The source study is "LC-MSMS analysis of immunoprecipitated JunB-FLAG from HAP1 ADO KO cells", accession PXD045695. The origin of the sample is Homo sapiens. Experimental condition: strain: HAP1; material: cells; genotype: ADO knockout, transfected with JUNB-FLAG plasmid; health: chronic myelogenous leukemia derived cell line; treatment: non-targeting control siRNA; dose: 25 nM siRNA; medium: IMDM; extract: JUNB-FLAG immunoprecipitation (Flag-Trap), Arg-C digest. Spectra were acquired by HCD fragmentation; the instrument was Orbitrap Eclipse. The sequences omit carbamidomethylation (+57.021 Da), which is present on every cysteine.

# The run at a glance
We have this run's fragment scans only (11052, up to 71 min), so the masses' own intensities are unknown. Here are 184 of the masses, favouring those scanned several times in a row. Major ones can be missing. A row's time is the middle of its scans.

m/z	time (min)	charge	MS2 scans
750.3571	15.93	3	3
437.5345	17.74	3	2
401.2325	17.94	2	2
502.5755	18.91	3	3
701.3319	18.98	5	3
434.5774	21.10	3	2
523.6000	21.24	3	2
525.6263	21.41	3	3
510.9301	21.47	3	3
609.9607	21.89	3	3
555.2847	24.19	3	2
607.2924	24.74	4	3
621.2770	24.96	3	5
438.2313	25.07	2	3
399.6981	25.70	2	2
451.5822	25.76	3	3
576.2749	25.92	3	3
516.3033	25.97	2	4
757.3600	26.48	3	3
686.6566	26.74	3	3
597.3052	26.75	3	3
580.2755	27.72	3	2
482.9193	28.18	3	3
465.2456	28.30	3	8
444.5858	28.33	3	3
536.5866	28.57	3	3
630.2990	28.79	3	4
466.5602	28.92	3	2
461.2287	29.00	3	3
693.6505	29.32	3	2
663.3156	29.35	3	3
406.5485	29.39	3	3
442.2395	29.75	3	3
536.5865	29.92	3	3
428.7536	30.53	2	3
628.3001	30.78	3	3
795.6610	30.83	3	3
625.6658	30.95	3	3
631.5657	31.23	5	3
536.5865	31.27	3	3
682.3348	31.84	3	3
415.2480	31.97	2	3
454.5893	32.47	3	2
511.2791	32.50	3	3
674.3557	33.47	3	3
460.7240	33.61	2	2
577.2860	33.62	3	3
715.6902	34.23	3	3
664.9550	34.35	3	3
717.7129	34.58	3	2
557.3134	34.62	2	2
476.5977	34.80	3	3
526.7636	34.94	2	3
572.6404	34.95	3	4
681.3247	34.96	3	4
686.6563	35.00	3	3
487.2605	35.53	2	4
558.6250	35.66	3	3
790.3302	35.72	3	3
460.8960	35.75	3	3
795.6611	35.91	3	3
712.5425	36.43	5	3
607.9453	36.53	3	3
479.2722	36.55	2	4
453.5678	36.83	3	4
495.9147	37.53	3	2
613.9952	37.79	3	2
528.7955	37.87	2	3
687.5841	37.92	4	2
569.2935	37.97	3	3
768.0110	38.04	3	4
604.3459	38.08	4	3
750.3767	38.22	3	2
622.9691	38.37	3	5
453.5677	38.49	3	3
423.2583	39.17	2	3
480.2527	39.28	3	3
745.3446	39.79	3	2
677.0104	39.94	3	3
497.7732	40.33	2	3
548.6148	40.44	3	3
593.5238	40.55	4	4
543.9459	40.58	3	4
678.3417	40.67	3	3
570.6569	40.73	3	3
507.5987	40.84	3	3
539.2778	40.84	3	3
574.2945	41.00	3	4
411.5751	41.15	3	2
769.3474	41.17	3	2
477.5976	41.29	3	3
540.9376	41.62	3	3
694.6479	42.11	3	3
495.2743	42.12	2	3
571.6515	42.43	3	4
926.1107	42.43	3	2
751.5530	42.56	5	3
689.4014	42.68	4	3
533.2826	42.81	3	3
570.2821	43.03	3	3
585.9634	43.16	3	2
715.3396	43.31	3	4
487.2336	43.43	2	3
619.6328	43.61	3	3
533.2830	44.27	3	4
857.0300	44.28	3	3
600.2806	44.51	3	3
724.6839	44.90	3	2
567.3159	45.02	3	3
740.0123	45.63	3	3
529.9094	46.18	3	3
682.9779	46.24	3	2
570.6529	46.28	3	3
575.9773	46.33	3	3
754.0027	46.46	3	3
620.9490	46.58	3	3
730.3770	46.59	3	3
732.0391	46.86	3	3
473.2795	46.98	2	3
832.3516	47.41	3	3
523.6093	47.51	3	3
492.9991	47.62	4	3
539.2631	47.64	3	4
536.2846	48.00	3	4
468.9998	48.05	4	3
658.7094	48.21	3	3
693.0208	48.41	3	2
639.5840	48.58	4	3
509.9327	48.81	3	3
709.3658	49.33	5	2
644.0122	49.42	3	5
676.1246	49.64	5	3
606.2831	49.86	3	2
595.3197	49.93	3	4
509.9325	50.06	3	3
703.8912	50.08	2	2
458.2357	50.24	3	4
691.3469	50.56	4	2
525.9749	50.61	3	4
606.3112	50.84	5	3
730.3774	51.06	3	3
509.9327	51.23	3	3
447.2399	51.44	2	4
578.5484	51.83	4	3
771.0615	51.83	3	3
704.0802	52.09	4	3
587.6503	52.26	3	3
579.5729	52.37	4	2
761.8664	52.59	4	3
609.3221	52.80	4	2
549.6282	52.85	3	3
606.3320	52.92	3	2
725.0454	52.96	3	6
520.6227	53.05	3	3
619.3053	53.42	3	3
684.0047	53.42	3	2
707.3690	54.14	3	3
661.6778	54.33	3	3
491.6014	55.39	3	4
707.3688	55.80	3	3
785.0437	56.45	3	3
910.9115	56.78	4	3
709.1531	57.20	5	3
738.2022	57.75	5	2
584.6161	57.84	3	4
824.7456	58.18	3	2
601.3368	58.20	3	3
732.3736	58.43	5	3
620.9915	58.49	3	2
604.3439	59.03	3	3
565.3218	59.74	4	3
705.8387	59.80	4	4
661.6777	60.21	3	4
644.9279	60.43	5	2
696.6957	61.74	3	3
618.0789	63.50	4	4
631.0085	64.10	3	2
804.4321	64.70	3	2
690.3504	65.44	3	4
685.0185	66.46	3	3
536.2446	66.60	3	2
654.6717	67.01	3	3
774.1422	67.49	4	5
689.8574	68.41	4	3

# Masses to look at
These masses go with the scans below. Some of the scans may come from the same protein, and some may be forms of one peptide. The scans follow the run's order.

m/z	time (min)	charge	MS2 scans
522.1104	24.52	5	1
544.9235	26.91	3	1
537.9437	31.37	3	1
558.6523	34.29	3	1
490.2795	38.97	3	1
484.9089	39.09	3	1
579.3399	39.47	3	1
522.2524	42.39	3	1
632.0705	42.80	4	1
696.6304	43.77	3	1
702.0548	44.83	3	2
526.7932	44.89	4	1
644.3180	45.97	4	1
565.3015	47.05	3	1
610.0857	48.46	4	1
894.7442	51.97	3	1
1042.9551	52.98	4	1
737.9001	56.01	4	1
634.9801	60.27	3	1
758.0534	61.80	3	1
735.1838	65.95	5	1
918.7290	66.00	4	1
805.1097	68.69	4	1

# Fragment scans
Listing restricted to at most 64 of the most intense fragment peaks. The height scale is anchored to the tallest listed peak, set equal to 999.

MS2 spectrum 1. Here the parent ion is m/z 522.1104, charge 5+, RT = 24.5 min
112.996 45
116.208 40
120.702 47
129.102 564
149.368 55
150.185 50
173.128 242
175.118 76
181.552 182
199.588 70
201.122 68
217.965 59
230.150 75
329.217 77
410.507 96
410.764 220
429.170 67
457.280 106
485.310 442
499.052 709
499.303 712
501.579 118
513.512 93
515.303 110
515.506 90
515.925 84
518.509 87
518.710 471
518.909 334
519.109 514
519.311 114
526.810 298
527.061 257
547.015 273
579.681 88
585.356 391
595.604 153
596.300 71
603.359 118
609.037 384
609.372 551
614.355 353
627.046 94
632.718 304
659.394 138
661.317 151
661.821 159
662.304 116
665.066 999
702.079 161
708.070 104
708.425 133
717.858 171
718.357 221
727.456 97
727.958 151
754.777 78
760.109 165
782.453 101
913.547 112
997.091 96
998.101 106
Proposed sequence: unknown

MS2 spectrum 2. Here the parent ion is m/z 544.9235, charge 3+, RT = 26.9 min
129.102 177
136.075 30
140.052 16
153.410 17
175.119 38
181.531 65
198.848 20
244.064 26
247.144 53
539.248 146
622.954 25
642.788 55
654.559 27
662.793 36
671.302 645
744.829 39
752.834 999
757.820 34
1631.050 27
Proposed sequence: KYGLNMCRQCFR
Reliability: good
Also possible: -
Marked peaks: 175.119 (y1), 642.788 (y9++), 671.302 (y10++), 752.834 (y11++), 662.793 (y10-NH3++), 539.248 (prec-NH3+++), 136.075 (imm Y)

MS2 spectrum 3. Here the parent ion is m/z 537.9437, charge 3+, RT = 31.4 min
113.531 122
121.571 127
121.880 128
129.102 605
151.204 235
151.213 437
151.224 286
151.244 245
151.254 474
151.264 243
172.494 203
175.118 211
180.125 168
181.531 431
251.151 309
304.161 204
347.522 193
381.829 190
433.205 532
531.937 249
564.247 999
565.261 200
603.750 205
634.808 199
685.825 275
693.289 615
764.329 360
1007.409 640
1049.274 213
Proposed sequence: LKLHLGGEAEMEER
Reliability: firm
Also possible: -
Marked peaks: 175.118 (y1), 304.161 (y2), 433.205 (y3), 564.247 (y4), 693.289 (y5), 764.329 (y6), 1007.409 (y9), 685.825 (y12++), 531.937 (prec-H2O+++), 251.151 (internal LH)

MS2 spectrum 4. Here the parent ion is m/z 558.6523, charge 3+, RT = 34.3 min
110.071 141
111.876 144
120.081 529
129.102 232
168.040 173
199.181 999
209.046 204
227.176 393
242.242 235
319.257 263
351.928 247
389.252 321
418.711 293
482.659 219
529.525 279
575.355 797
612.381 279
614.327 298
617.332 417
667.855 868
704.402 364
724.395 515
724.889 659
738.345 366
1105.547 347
Proposed sequence: ILITKDSAQESVITR
Reliability: firm
Also possible: -
Marked peaks: 389.252 (y3), 575.355 (y5), 704.402 (y6), 1105.547 (y10), 617.332 (y11++), 667.855 (y12++), 724.395 (y13++), 227.176 (b2), 199.181 (a2)

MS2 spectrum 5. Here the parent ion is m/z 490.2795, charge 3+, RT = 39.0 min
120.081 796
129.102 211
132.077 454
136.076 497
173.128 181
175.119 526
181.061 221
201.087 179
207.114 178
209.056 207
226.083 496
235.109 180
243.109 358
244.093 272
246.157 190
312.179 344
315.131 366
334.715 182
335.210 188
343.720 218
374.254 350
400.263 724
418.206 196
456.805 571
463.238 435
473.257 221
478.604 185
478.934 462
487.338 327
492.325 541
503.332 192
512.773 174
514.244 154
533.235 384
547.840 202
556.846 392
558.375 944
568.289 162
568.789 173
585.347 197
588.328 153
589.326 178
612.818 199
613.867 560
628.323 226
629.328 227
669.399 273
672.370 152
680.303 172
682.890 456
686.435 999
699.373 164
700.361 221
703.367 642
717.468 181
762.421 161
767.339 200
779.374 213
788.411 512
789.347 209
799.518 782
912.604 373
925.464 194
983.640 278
Proposed sequence: NQNEALLQAIKAR
Reliability: firm
Also possible: -
Marked peaks: 175.119 (y1), 246.157 (y2), 374.254 (y3), 487.338 (y4), 558.375 (y5), 686.435 (y6), 343.720 (y6++), 799.518 (y7), 400.263 (y7++), 912.604 (y8), 456.805 (y8++), 983.640 (y9), 492.325 (y9++), 556.846 (y10++), 613.867 (y11++), 243.109 (b2), 335.210 (y6-NH3++), 547.840 (y10-H2O++), 226.083 (b2-NH3), 201.087 (internal EA), 244.093 (internal NE), 315.131 (internal NEA)

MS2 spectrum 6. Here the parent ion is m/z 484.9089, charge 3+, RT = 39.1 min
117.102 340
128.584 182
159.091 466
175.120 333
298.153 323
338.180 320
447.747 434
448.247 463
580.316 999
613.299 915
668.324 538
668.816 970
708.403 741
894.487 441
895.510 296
Proposed sequence: VQDTDWKELYR
Reliability: firm
Also possible: -
Marked peaks: 175.120 (y1), 338.180 (y2), 580.316 (y4), 708.403 (y5), 894.487 (y6), 447.747 (y6++), 613.299 (y9++), 668.324 (y10-H2O++), 668.816 (y10-NH3++), 159.091 (imm W), 448.247 (y6++ isotope)

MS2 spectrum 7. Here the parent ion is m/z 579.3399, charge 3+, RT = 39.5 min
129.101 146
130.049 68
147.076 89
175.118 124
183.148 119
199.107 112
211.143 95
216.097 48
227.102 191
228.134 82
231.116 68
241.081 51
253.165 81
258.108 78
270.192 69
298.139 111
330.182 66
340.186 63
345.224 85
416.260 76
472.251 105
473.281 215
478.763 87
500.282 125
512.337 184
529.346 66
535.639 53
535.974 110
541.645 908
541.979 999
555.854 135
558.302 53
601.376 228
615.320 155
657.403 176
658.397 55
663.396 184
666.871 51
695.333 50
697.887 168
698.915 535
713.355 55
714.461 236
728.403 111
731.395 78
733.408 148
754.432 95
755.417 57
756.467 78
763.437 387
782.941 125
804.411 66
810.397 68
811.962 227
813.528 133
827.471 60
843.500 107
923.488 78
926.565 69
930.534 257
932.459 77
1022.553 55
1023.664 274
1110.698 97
Proposed sequence: LPEASQSPLVLKQAVR
Reliability: firm
Also possible: -
Marked peaks: 175.118 (y1), 345.224 (y3), 473.281 (y4), 601.376 (y5), 714.461 (y6), 813.528 (y7), 1023.664 (y9), 512.337 (y9++), 1110.698 (y10), 555.854 (y10++), 663.396 (y12++), 698.915 (y13++), 763.437 (y14++), 811.962 (y15++), 541.645 (y15+++), 211.143 (b2), 340.186 (b3), 810.397 (b8), 923.488 (b9), 1022.553 (b10), 754.432 (y14-H2O++), 695.333 (b7-H2O), 183.148 (a2), 298.139 (internal PEA), 541.979 (y15+++ isotope)

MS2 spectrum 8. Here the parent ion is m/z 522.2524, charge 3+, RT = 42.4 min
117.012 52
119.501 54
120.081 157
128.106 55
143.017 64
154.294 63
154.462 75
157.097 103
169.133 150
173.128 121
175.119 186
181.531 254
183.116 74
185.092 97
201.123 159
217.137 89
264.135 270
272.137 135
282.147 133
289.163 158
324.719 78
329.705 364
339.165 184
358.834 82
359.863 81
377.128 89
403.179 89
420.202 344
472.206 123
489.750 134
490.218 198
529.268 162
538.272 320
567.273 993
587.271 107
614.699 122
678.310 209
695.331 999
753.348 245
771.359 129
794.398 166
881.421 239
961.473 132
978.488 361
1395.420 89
Proposed sequence: ISSDSPPSVQFMNR
Reliability: firm
Also possible: -
Marked peaks: 175.119 (y1), 289.163 (y2), 420.202 (y3), 567.273 (y4), 695.331 (y5), 794.398 (y6), 881.421 (y7), 978.488 (y8), 489.750 (y8++), 538.272 (y9++), 201.123 (b2), 403.179 (b4), 490.218 (b5), 587.271 (b6), 771.359 (b8), 272.137 (y2-NH3), 678.310 (y5-NH3), 961.473 (y8-NH3), 529.268 (y9-H2O++), 183.116 (b2-H2O), 472.206 (b5-H2O), 753.348 (b8-H2O), 173.128 (a2), 157.097 (internal SP-CO), 185.092 (internal SP), 264.135 (internal SPP-H2O), 282.147 (internal SPP), 377.128 (internal SSDS), 120.081 (imm F)

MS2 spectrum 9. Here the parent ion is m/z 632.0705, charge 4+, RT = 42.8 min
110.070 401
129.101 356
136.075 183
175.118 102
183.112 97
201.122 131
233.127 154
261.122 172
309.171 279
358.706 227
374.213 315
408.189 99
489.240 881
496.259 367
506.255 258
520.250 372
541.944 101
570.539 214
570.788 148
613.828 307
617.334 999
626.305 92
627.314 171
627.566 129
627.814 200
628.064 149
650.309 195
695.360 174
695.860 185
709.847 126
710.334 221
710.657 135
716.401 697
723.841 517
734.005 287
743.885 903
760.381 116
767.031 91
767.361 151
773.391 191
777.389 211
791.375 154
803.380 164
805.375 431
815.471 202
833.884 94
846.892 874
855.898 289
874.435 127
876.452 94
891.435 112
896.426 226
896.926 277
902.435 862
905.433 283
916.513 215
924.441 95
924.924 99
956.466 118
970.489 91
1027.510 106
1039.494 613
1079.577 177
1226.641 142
Proposed sequence: LTAREAMEHPYFYTVVKDQAR
Reliability: firm
Also possible: -
Marked peaks: 175.118 (y1), 374.213 (y3), 489.240 (y4), 617.334 (y5), 309.171 (y5++), 716.401 (y6), 358.706 (y6++), 815.471 (y7), 916.513 (y8), 1079.577 (y9), 1226.641 (y10), 613.828 (y10++), 695.360 (y11++), 743.885 (y12++), 496.259 (y12+++), 541.944 (y13+++), 773.391 (b7), 902.435 (b8), 1039.494 (b9), 520.250 (b9++), 650.309 (b11++), 723.841 (b12++), 805.375 (b13++), 855.898 (b14++), 905.433 (b15++), 846.892 (b14-H2O++), 896.426 (b15-H2O++), 896.926 (b15-NH3++), 874.435 (a8), 627.566 (prec-H2O++++), 627.814 (prec-NH3++++), 183.112 (internal TV-H2O), 201.122 (internal TV), 233.127 (internal PY-CO), 261.122 (internal PY), 408.189 (internal PYF), 110.070 (imm H), 136.075 (imm Y), 628.064 (prec-NH3++++ isotope), 695.860 (y11++ isotope)

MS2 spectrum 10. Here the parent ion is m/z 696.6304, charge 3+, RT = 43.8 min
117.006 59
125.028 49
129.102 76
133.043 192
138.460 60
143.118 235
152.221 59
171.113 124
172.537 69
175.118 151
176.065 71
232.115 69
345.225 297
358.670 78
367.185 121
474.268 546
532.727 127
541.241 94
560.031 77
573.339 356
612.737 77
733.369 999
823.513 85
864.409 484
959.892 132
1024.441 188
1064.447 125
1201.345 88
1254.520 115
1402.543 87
Proposed sequence: GLNNKCFDDCMCVEGLR
Reliability: firm
Also possible: -
Marked peaks: 175.118 (y1), 345.225 (y3), 474.268 (y4), 573.339 (y5), 733.369 (y6), 367.185 (y6++), 864.409 (y7), 1024.441 (y8), 171.113 (b2), 1064.447 (b9), 532.727 (b9++), 612.737 (b10++), 358.670 (y6-NH3++), 143.118 (a2), 133.043 (imm C(cam))

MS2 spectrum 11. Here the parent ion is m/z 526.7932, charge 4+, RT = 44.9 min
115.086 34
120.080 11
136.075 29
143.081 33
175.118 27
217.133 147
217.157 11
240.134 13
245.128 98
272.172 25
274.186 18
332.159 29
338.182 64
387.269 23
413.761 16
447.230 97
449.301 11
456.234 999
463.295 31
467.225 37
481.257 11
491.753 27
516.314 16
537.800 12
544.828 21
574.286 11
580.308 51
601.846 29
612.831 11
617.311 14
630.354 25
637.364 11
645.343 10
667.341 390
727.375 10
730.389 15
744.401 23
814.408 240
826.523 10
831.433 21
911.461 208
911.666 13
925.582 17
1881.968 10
Proposed sequence: KTRIIDVVYNASNNELVR
Reliability: firm
Also possible: -
Marked peaks: 175.118 (y1), 274.186 (y2), 387.269 (y3), 516.314 (y4), 630.354 (y5), 744.401 (y6), 831.433 (y7), 826.523 (b7), 413.761 (b7++), 925.582 (b8), 463.295 (b8++), 544.828 (b9++), 601.846 (b10++), 637.364 (b11++), 727.375 (y6-NH3), 814.408 (y7-NH3), 136.075 (imm Y)
Another precursor seems to contribute: AAPFSLEYR [z=2] - 143.081 (b2), 240.134 (b3), 338.182 (y2), 467.225 (y3), 580.308 (y4), 667.341 (y5), 911.461 (y7)

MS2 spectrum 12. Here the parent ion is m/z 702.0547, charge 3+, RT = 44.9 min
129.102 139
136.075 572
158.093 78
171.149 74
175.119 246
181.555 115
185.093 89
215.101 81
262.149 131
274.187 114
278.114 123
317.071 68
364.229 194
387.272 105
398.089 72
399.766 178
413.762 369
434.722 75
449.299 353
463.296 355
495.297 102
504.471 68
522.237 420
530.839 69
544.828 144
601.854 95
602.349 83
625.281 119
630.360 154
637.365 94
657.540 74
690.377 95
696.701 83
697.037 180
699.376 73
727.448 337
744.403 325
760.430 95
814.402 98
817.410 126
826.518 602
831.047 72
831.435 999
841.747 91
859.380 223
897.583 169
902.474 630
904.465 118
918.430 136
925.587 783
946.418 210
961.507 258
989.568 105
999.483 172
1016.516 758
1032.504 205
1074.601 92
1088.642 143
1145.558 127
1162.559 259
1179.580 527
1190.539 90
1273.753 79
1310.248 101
The same neutral mass as scan 11, in a different charge state and at about the same time. Shared peaks include scan 11's b10++, b11++, y1, y2, y3, y5, y6 and y7.
Proposed sequence: KTRIIDVVYNASNNELVR
Reliability: firm
Also possible: -
Marked peaks: 175.119 (y1), 274.187 (y2), 387.272 (y3), 630.360 (y5), 744.403 (y6), 831.435 (y7), 902.474 (y8), 1016.516 (y9), 1179.580 (y10), 727.448 (b6), 364.229 (b6++), 826.518 (b7), 413.762 (b7++), 925.587 (b8), 463.296 (b8++), 1088.642 (b9), 544.828 (b9++), 601.854 (b10++), 637.365 (b11++), 158.093 (y1-NH3), 814.402 (y7-NH3), 999.483 (y9-NH3), 1162.559 (y10-NH3), 278.114 (internal YN), 136.075 (imm Y)
Another precursor seems to contribute: MRIESLSSQLSNLQKESR [z=3] - 760.430 (y6), 904.465 (b8), 961.507 (y8), 1074.601 (y9)

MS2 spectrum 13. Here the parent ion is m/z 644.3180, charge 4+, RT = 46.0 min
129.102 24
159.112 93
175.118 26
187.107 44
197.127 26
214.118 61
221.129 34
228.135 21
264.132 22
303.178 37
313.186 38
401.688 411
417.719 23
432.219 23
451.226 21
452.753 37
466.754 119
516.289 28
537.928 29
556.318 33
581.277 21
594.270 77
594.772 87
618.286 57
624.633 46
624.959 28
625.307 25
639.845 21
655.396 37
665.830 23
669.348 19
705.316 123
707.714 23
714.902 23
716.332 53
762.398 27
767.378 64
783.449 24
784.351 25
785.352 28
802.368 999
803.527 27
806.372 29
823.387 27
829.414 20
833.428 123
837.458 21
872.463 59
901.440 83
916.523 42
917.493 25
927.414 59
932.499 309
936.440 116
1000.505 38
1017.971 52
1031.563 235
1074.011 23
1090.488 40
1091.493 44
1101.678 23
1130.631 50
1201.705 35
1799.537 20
Proposed sequence: not identified

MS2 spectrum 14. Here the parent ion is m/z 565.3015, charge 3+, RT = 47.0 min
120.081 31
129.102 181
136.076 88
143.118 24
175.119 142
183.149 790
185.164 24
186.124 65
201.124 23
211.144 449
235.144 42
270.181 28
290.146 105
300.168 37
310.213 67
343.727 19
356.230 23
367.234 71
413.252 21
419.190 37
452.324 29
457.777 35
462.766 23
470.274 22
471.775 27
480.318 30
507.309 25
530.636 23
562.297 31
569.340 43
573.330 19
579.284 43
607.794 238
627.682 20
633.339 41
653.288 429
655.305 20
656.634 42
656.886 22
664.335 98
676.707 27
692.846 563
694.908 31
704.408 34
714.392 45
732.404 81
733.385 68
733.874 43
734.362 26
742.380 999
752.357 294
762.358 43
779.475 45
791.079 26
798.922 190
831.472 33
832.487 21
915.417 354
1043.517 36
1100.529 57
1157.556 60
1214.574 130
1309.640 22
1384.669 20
Proposed sequence: PIVGLGGGKYVSFEDR
Reliability: firm
Also possible: -
Marked peaks: 175.119 (y1), 290.146 (y2), 419.190 (y3), 653.288 (y5), 752.357 (y6), 915.417 (y7), 1043.517 (y8), 1100.529 (y9), 1157.556 (y10), 579.284 (y10++), 1214.574 (y11), 607.794 (y11++), 664.335 (y12++), 1384.669 (y13), 692.846 (y13++), 742.380 (y14++), 798.922 (y15++), 211.144 (b2), 310.213 (b3), 367.234 (b4), 480.318 (b5), 779.475 (b9), 471.775 (b10++), 1309.640 (y12-H2O), 733.874 (y14-NH3++), 462.766 (b10-H2O++), 183.149 (a2), 452.324 (a5), 186.124 (internal GK), 270.181 (internal IVG), 300.168 (internal GGGK), 120.081 (imm F), 136.076 (imm Y)

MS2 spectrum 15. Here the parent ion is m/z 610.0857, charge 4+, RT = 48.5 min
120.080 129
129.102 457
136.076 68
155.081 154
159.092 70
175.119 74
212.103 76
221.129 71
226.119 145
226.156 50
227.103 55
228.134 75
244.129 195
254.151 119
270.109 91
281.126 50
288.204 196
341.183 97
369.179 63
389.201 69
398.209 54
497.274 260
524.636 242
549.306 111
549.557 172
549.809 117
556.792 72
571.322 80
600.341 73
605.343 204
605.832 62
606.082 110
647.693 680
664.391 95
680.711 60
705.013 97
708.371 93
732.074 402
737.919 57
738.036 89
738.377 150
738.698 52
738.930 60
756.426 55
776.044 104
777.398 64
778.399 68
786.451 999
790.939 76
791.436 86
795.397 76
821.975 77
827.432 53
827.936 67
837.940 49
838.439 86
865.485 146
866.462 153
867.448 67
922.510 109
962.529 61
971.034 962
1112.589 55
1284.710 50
Proposed sequence: KDPGVPNSAPFKEALLREAELR
Reliability: firm
Also possible: -
Marked peaks: 175.119 (y1), 288.204 (y2), 600.341 (y10++), 664.391 (y11++), 737.919 (y12++), 786.451 (y13++), 524.636 (y13+++), 821.975 (y14++), 865.485 (y15++), 922.510 (y16++), 971.034 (y17++), 647.693 (y17+++), 680.711 (y18+++), 732.074 (y20+++), 549.306 (y20++++), 244.129 (b2), 341.183 (b3), 398.209 (b4), 497.274 (b5), 708.371 (b7), 795.397 (b8), 962.529 (y17-NH3++), 226.119 (b2-H2O), 227.103 (b2-NH3), 777.398 (b8-H2O), 389.201 (b8-H2O++), 605.832 (prec-NH3++++), 155.081 (internal PG), 212.103 (internal PN), 254.151 (internal PGV), 270.109 (internal DPG), 369.179 (internal DPGV), 120.080 (imm F), 549.557 (y20++++ isotope), 549.809 (y20++++ 2nd isotope), 606.082 (prec-NH3++++ isotope)

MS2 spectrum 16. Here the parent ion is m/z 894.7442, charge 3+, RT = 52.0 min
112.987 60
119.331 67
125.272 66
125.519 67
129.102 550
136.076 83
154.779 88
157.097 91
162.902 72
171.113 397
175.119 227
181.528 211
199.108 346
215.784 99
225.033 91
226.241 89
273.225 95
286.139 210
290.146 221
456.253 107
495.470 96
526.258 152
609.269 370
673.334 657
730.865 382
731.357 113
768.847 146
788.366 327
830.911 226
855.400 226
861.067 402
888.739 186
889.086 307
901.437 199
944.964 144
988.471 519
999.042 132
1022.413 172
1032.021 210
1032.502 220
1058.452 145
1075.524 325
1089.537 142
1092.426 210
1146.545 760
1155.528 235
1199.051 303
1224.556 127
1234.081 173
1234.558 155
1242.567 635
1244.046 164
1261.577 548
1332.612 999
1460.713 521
Proposed sequence: TPSSCSSSLDSIKADGTSLDFSTYR
Reliability: firm
Also possible: -
Marked peaks: 175.119 (y1), 526.258 (y4), 673.334 (y5), 788.366 (y6), 901.437 (y7), 988.471 (y8), 1089.537 (y9), 1146.545 (y10), 1261.577 (y11), 1332.612 (y12), 1460.713 (y13), 730.865 (y13++), 830.911 (y15++), 944.964 (y17++), 1075.524 (y20++), 1155.528 (y21++), 1199.051 (y22++), 1242.567 (y23++), 861.067 (y24+++), 199.108 (b2), 286.139 (b3), 1022.413 (b10), 768.847 (b15++), 171.113 (a2), 888.739 (prec-H2O+++), 889.086 (prec-NH3+++), 136.076 (imm Y)

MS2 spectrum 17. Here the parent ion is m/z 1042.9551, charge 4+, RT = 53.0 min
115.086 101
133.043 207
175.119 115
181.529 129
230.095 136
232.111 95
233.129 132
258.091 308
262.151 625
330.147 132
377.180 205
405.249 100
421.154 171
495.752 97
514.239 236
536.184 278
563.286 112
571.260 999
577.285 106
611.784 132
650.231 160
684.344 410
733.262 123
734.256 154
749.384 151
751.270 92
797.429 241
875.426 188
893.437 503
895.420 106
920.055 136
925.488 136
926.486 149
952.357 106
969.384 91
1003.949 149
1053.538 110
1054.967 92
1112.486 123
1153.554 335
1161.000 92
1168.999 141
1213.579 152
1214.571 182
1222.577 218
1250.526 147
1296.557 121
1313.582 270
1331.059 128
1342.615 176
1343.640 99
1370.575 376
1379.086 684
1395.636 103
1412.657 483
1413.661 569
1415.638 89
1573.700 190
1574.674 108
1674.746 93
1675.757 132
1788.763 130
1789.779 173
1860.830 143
Proposed sequence: KYIQTDSGPYCVPCYDNTFANTCAECQQLIGHDSR
Reliability: firm
Also possible: -
Marked peaks: 175.119 (y1), 262.151 (y2), 377.180 (y3), 514.239 (y4), 571.260 (y5), 684.344 (y6), 797.429 (y7), 925.488 (y8), 1053.538 (y9), 1213.579 (y10), 1342.615 (y11), 1413.661 (y12), 1573.700 (y13), 1674.746 (y14), 1788.763 (y15), 1003.949 (y17++), 1168.999 (y20++), 1250.526 (y21++), 1379.086 (y23++), 405.249 (b3), 749.384 (b6), 893.437 (b8), 495.752 (b9++), 1153.554 (b10), 577.285 (b10++), 1313.582 (b11), 1412.657 (b12), 1370.575 (y23-NH3++), 875.426 (b8-H2O), 1296.557 (b11-NH3), 1395.636 (b12-NH3), 230.095 (internal PC-CO), 258.091 (internal PC), 421.154 (internal PYC), 536.184 (internal PCYD), 650.231 (internal PCYDN), 751.270 (internal PCYDNT), 133.043 (imm C(cam)), 926.486 (y8 isotope), 1675.757 (y14 isotope), 1789.779 (y15 isotope)

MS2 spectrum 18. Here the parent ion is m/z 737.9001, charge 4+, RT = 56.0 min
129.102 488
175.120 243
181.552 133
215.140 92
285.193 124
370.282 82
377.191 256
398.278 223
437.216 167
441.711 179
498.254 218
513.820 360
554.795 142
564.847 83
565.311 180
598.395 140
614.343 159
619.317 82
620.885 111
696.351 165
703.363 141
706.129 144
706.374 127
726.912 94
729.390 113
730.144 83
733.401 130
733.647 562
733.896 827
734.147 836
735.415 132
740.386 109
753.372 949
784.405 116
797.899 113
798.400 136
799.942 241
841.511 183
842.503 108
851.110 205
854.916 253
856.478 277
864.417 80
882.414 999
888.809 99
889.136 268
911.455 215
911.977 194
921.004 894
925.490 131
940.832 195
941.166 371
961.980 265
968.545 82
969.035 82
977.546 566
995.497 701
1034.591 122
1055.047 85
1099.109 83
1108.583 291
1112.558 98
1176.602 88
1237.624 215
Proposed sequence: LEKSGDLLVHLNCLLFVHRLAEESR
Reliability: speculative
Also possible: -
Marked peaks: 175.120 (y1), 735.415 (y12++), 856.478 (b8), 740.386 (b13++), 925.490 (b24+++), 498.254 (b5-NH3), 215.140 (a2), 733.401 (prec-H2O++++), 733.647 (prec-NH3++++), 733.896 (prec-NH3++++ isotope), 734.147 (prec-NH3++++ 2nd isotope)

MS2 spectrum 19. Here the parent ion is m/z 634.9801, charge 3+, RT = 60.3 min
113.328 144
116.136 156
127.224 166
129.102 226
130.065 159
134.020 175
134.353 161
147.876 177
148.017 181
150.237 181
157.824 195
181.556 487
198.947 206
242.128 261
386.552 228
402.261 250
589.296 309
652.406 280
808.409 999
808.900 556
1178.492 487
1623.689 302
Proposed sequence: WTPVIKDVMEDAVEDR
Reliability: tentative
Also possible: -
Marked peaks: 589.296 (y5), 1178.492 (y10), 808.409 (y14++), 652.406 (internal PVIKDV)

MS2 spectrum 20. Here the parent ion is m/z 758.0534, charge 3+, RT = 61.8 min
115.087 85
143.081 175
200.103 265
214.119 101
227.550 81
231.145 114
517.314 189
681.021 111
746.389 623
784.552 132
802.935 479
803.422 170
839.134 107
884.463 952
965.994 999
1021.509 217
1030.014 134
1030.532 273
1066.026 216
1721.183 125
Proposed sequence: AAAQYYLGNFRSALNDVTAAR
Reliability: good
Also possible: -
Marked peaks: 517.314 (y5), 746.389 (y7), 802.935 (y15++), 884.463 (y16++), 965.994 (y17++), 1030.014 (y18++), 143.081 (b2), 214.119 (b3), 1021.509 (y18-NH3++), 115.087 (a2), 200.103 (internal AQ)

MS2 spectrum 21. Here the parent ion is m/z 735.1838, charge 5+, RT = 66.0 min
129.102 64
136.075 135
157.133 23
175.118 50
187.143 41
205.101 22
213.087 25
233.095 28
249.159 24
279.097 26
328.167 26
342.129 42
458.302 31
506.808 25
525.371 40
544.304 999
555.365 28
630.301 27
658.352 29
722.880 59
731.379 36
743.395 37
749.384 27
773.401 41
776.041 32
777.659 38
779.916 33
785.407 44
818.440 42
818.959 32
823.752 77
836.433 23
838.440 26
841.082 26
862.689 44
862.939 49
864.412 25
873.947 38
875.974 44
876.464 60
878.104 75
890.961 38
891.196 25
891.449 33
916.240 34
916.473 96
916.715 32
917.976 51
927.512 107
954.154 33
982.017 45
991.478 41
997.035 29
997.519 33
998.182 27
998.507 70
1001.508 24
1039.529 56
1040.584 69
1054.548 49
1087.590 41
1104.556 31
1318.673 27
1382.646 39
Proposed sequence: IAKVLGTEDLYDYIDKYNIELDPRFNDILGR
Reliability: firm
Also possible: -
Marked peaks: 175.118 (y1), 458.302 (y4), 1087.590 (y9), 544.304 (y9++), 658.352 (y11++), 722.880 (y12++), 836.433 (y14++), 917.976 (y15++), 982.017 (y16++), 1039.529 (y17++), 785.407 (y19+++), 823.752 (y20+++), 878.104 (y21+++), 954.154 (y23+++), 525.371 (b5), 927.512 (b9), 1040.584 (b10), 1318.673 (b12), 743.395 (b19+++), 157.133 (a2), 213.087 (internal DP), 279.097 (internal YD), 630.301 (internal PRFND), 136.075 (imm Y)

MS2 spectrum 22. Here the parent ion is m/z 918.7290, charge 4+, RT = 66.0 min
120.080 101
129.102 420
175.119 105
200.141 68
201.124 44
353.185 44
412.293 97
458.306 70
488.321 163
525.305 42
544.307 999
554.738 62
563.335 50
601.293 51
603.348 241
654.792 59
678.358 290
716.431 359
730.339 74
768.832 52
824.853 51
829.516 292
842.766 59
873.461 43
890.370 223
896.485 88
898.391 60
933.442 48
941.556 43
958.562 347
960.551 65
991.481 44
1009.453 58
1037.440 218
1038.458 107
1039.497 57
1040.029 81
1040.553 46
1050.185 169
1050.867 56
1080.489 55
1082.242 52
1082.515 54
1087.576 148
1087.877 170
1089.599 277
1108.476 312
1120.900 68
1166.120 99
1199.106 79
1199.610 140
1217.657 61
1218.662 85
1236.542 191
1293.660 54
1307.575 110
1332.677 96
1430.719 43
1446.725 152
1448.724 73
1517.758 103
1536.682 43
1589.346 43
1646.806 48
Same neutral mass as scan 21, at another charge and at about the same time. Recurring here: scan 21's y1, y4 and y9++.
Proposed sequence: IAKVLGTEDLYDYIDKYNIELDPRFNDILGR
Reliability: tentative
Also possible: -
Marked peaks: 175.119 (y1), 458.306 (y4), 544.307 (y9++), 1430.719 (y23++), 412.293 (b4), 1087.576 (y18-NH3++), 1332.677 (b23-H2O++), 120.080 (imm F)
Another precursor seems to contribute: SRELDECFAQANDQMEILDSLIR [z=3] - 488.321 (y4), 601.293 (b5), 603.348 (y5), 716.431 (y6), 730.339 (b6), 829.516 (y7), 890.370 (b7), 958.562 (y8), 1037.440 (b8), 1089.599 (y9), 1108.476 (b9), 1217.657 (y10), 1236.542 (b10), 1307.575 (b11), 1446.725 (y12)

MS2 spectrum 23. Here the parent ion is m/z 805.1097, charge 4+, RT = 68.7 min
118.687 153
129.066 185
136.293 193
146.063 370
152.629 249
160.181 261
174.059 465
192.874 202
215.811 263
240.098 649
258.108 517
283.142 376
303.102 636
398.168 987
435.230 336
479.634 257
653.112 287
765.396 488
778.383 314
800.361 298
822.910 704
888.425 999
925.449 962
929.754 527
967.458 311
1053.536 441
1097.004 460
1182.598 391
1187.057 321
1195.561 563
Proposed sequence: [+42.0106]-MEQPGQDPTSDDVMDSFLEKFQSQPYR
Reliability: good
Also possible: -
Marked peaks: 435.230 (y3), 778.383 (y6), 925.449 (y7), 1053.536 (y8), 1182.598 (y9), 765.396 (y12++), 822.910 (y13++), 888.425 (y14++), 1195.561 (y20++), 929.754 (y24+++), 174.059 (b1), 303.102 (b2), 1187.057 (y20-NH3++), 146.063 (a1), 240.098 (internal EQ-H2O), 258.108 (internal EQ), 283.142 (internal QPG), 398.168 (internal PGQD)

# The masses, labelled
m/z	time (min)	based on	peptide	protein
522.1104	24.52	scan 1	unknown	-
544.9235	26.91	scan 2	KYGLNMCRQCFR	RPS29
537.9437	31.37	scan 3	LKLHLGGEAEMEER	LANCL2
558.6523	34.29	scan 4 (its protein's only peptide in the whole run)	ILITKDSAQESVITR	RABGAP1L (rests on one peptide)
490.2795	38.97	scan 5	NQNEALLQAIKAR	TTC4
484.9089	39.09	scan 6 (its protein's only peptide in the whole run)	VQDTDWKELYR	FBXO7 (rests on one peptide)
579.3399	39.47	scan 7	LPEASQSPLVLKQAVR	MTA1
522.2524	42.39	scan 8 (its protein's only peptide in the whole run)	ISSDSPPSVQFMNR	CXCL16 (rests on one peptide)
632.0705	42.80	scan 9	LTAREAMEHPYFYTVVKDQAR	CSNK2A1 (or a close relative)
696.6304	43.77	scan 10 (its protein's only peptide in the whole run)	GLNNKCFDDCMCVEGLR	DRAXIN (rests on one peptide)
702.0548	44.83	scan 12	KTRIIDVVYNASNNELVR	RPS8
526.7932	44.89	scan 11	KTRIIDVVYNASNNELVR	RPS8
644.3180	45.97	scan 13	unknown	-
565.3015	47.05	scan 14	PIVGLGGGKYVSFEDR	FHL3
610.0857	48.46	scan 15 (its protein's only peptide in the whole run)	KDPGVPNSAPFKEALLREAELR	GNL3 (rests on one peptide)
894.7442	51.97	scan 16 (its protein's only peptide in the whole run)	TPSSCSSSLDSIKADGTSLDFSTYR	KNL1 (rests on one peptide)
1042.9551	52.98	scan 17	KYIQTDSGPYCVPCYDNTFANTCAECQQLIGHDSR	FHL3
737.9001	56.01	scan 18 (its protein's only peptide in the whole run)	LEKSGDLLVHLNCLLFVHRLAEESR (only a guess)	CENPW, if the peptide is right (rests on one peptide)
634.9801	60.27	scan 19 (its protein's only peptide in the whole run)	WTPVIKDVMEDAVEDR (uncertain)	STXBP2, if the peptide is right (rests on one peptide)
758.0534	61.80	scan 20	AAAQYYLGNFRSALNDVTAAR	TTC4
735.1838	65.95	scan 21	IAKVLGTEDLYDYIDKYNIELDPRFNDILGR	CSNK2A1
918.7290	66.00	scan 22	IAKVLGTEDLYDYIDKYNIELDPRFNDILGR (uncertain)	CSNK2A1, if the peptide is right
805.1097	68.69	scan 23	[+42.0106]-MEQPGQDPTSDDVMDSFLEKFQSQPYR	TTC4

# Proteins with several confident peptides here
- Scans 5, 20 and 23: 3 peptides of Tetratricopeptide repeat protein 4 (TTC4, O95801). These scans cover residues 1-27, 124-144 and 217-229 of its 387 residues.
- Scans 9 and 21: 2 peptides of Casein kinase II subunit alpha (CSNK2A1, P68400). These scans cover residues 245-275 and 313-333 of its 391 residues. 1 of the peptides could also come from a close relative. Scan 22 may belong here too.
- Scans 14 and 17: 2 peptides of Four and a half LIM domains protein 3 (FHL3, Q13643). These scans cover residues 18-52 and 227-242 of its 280 residues.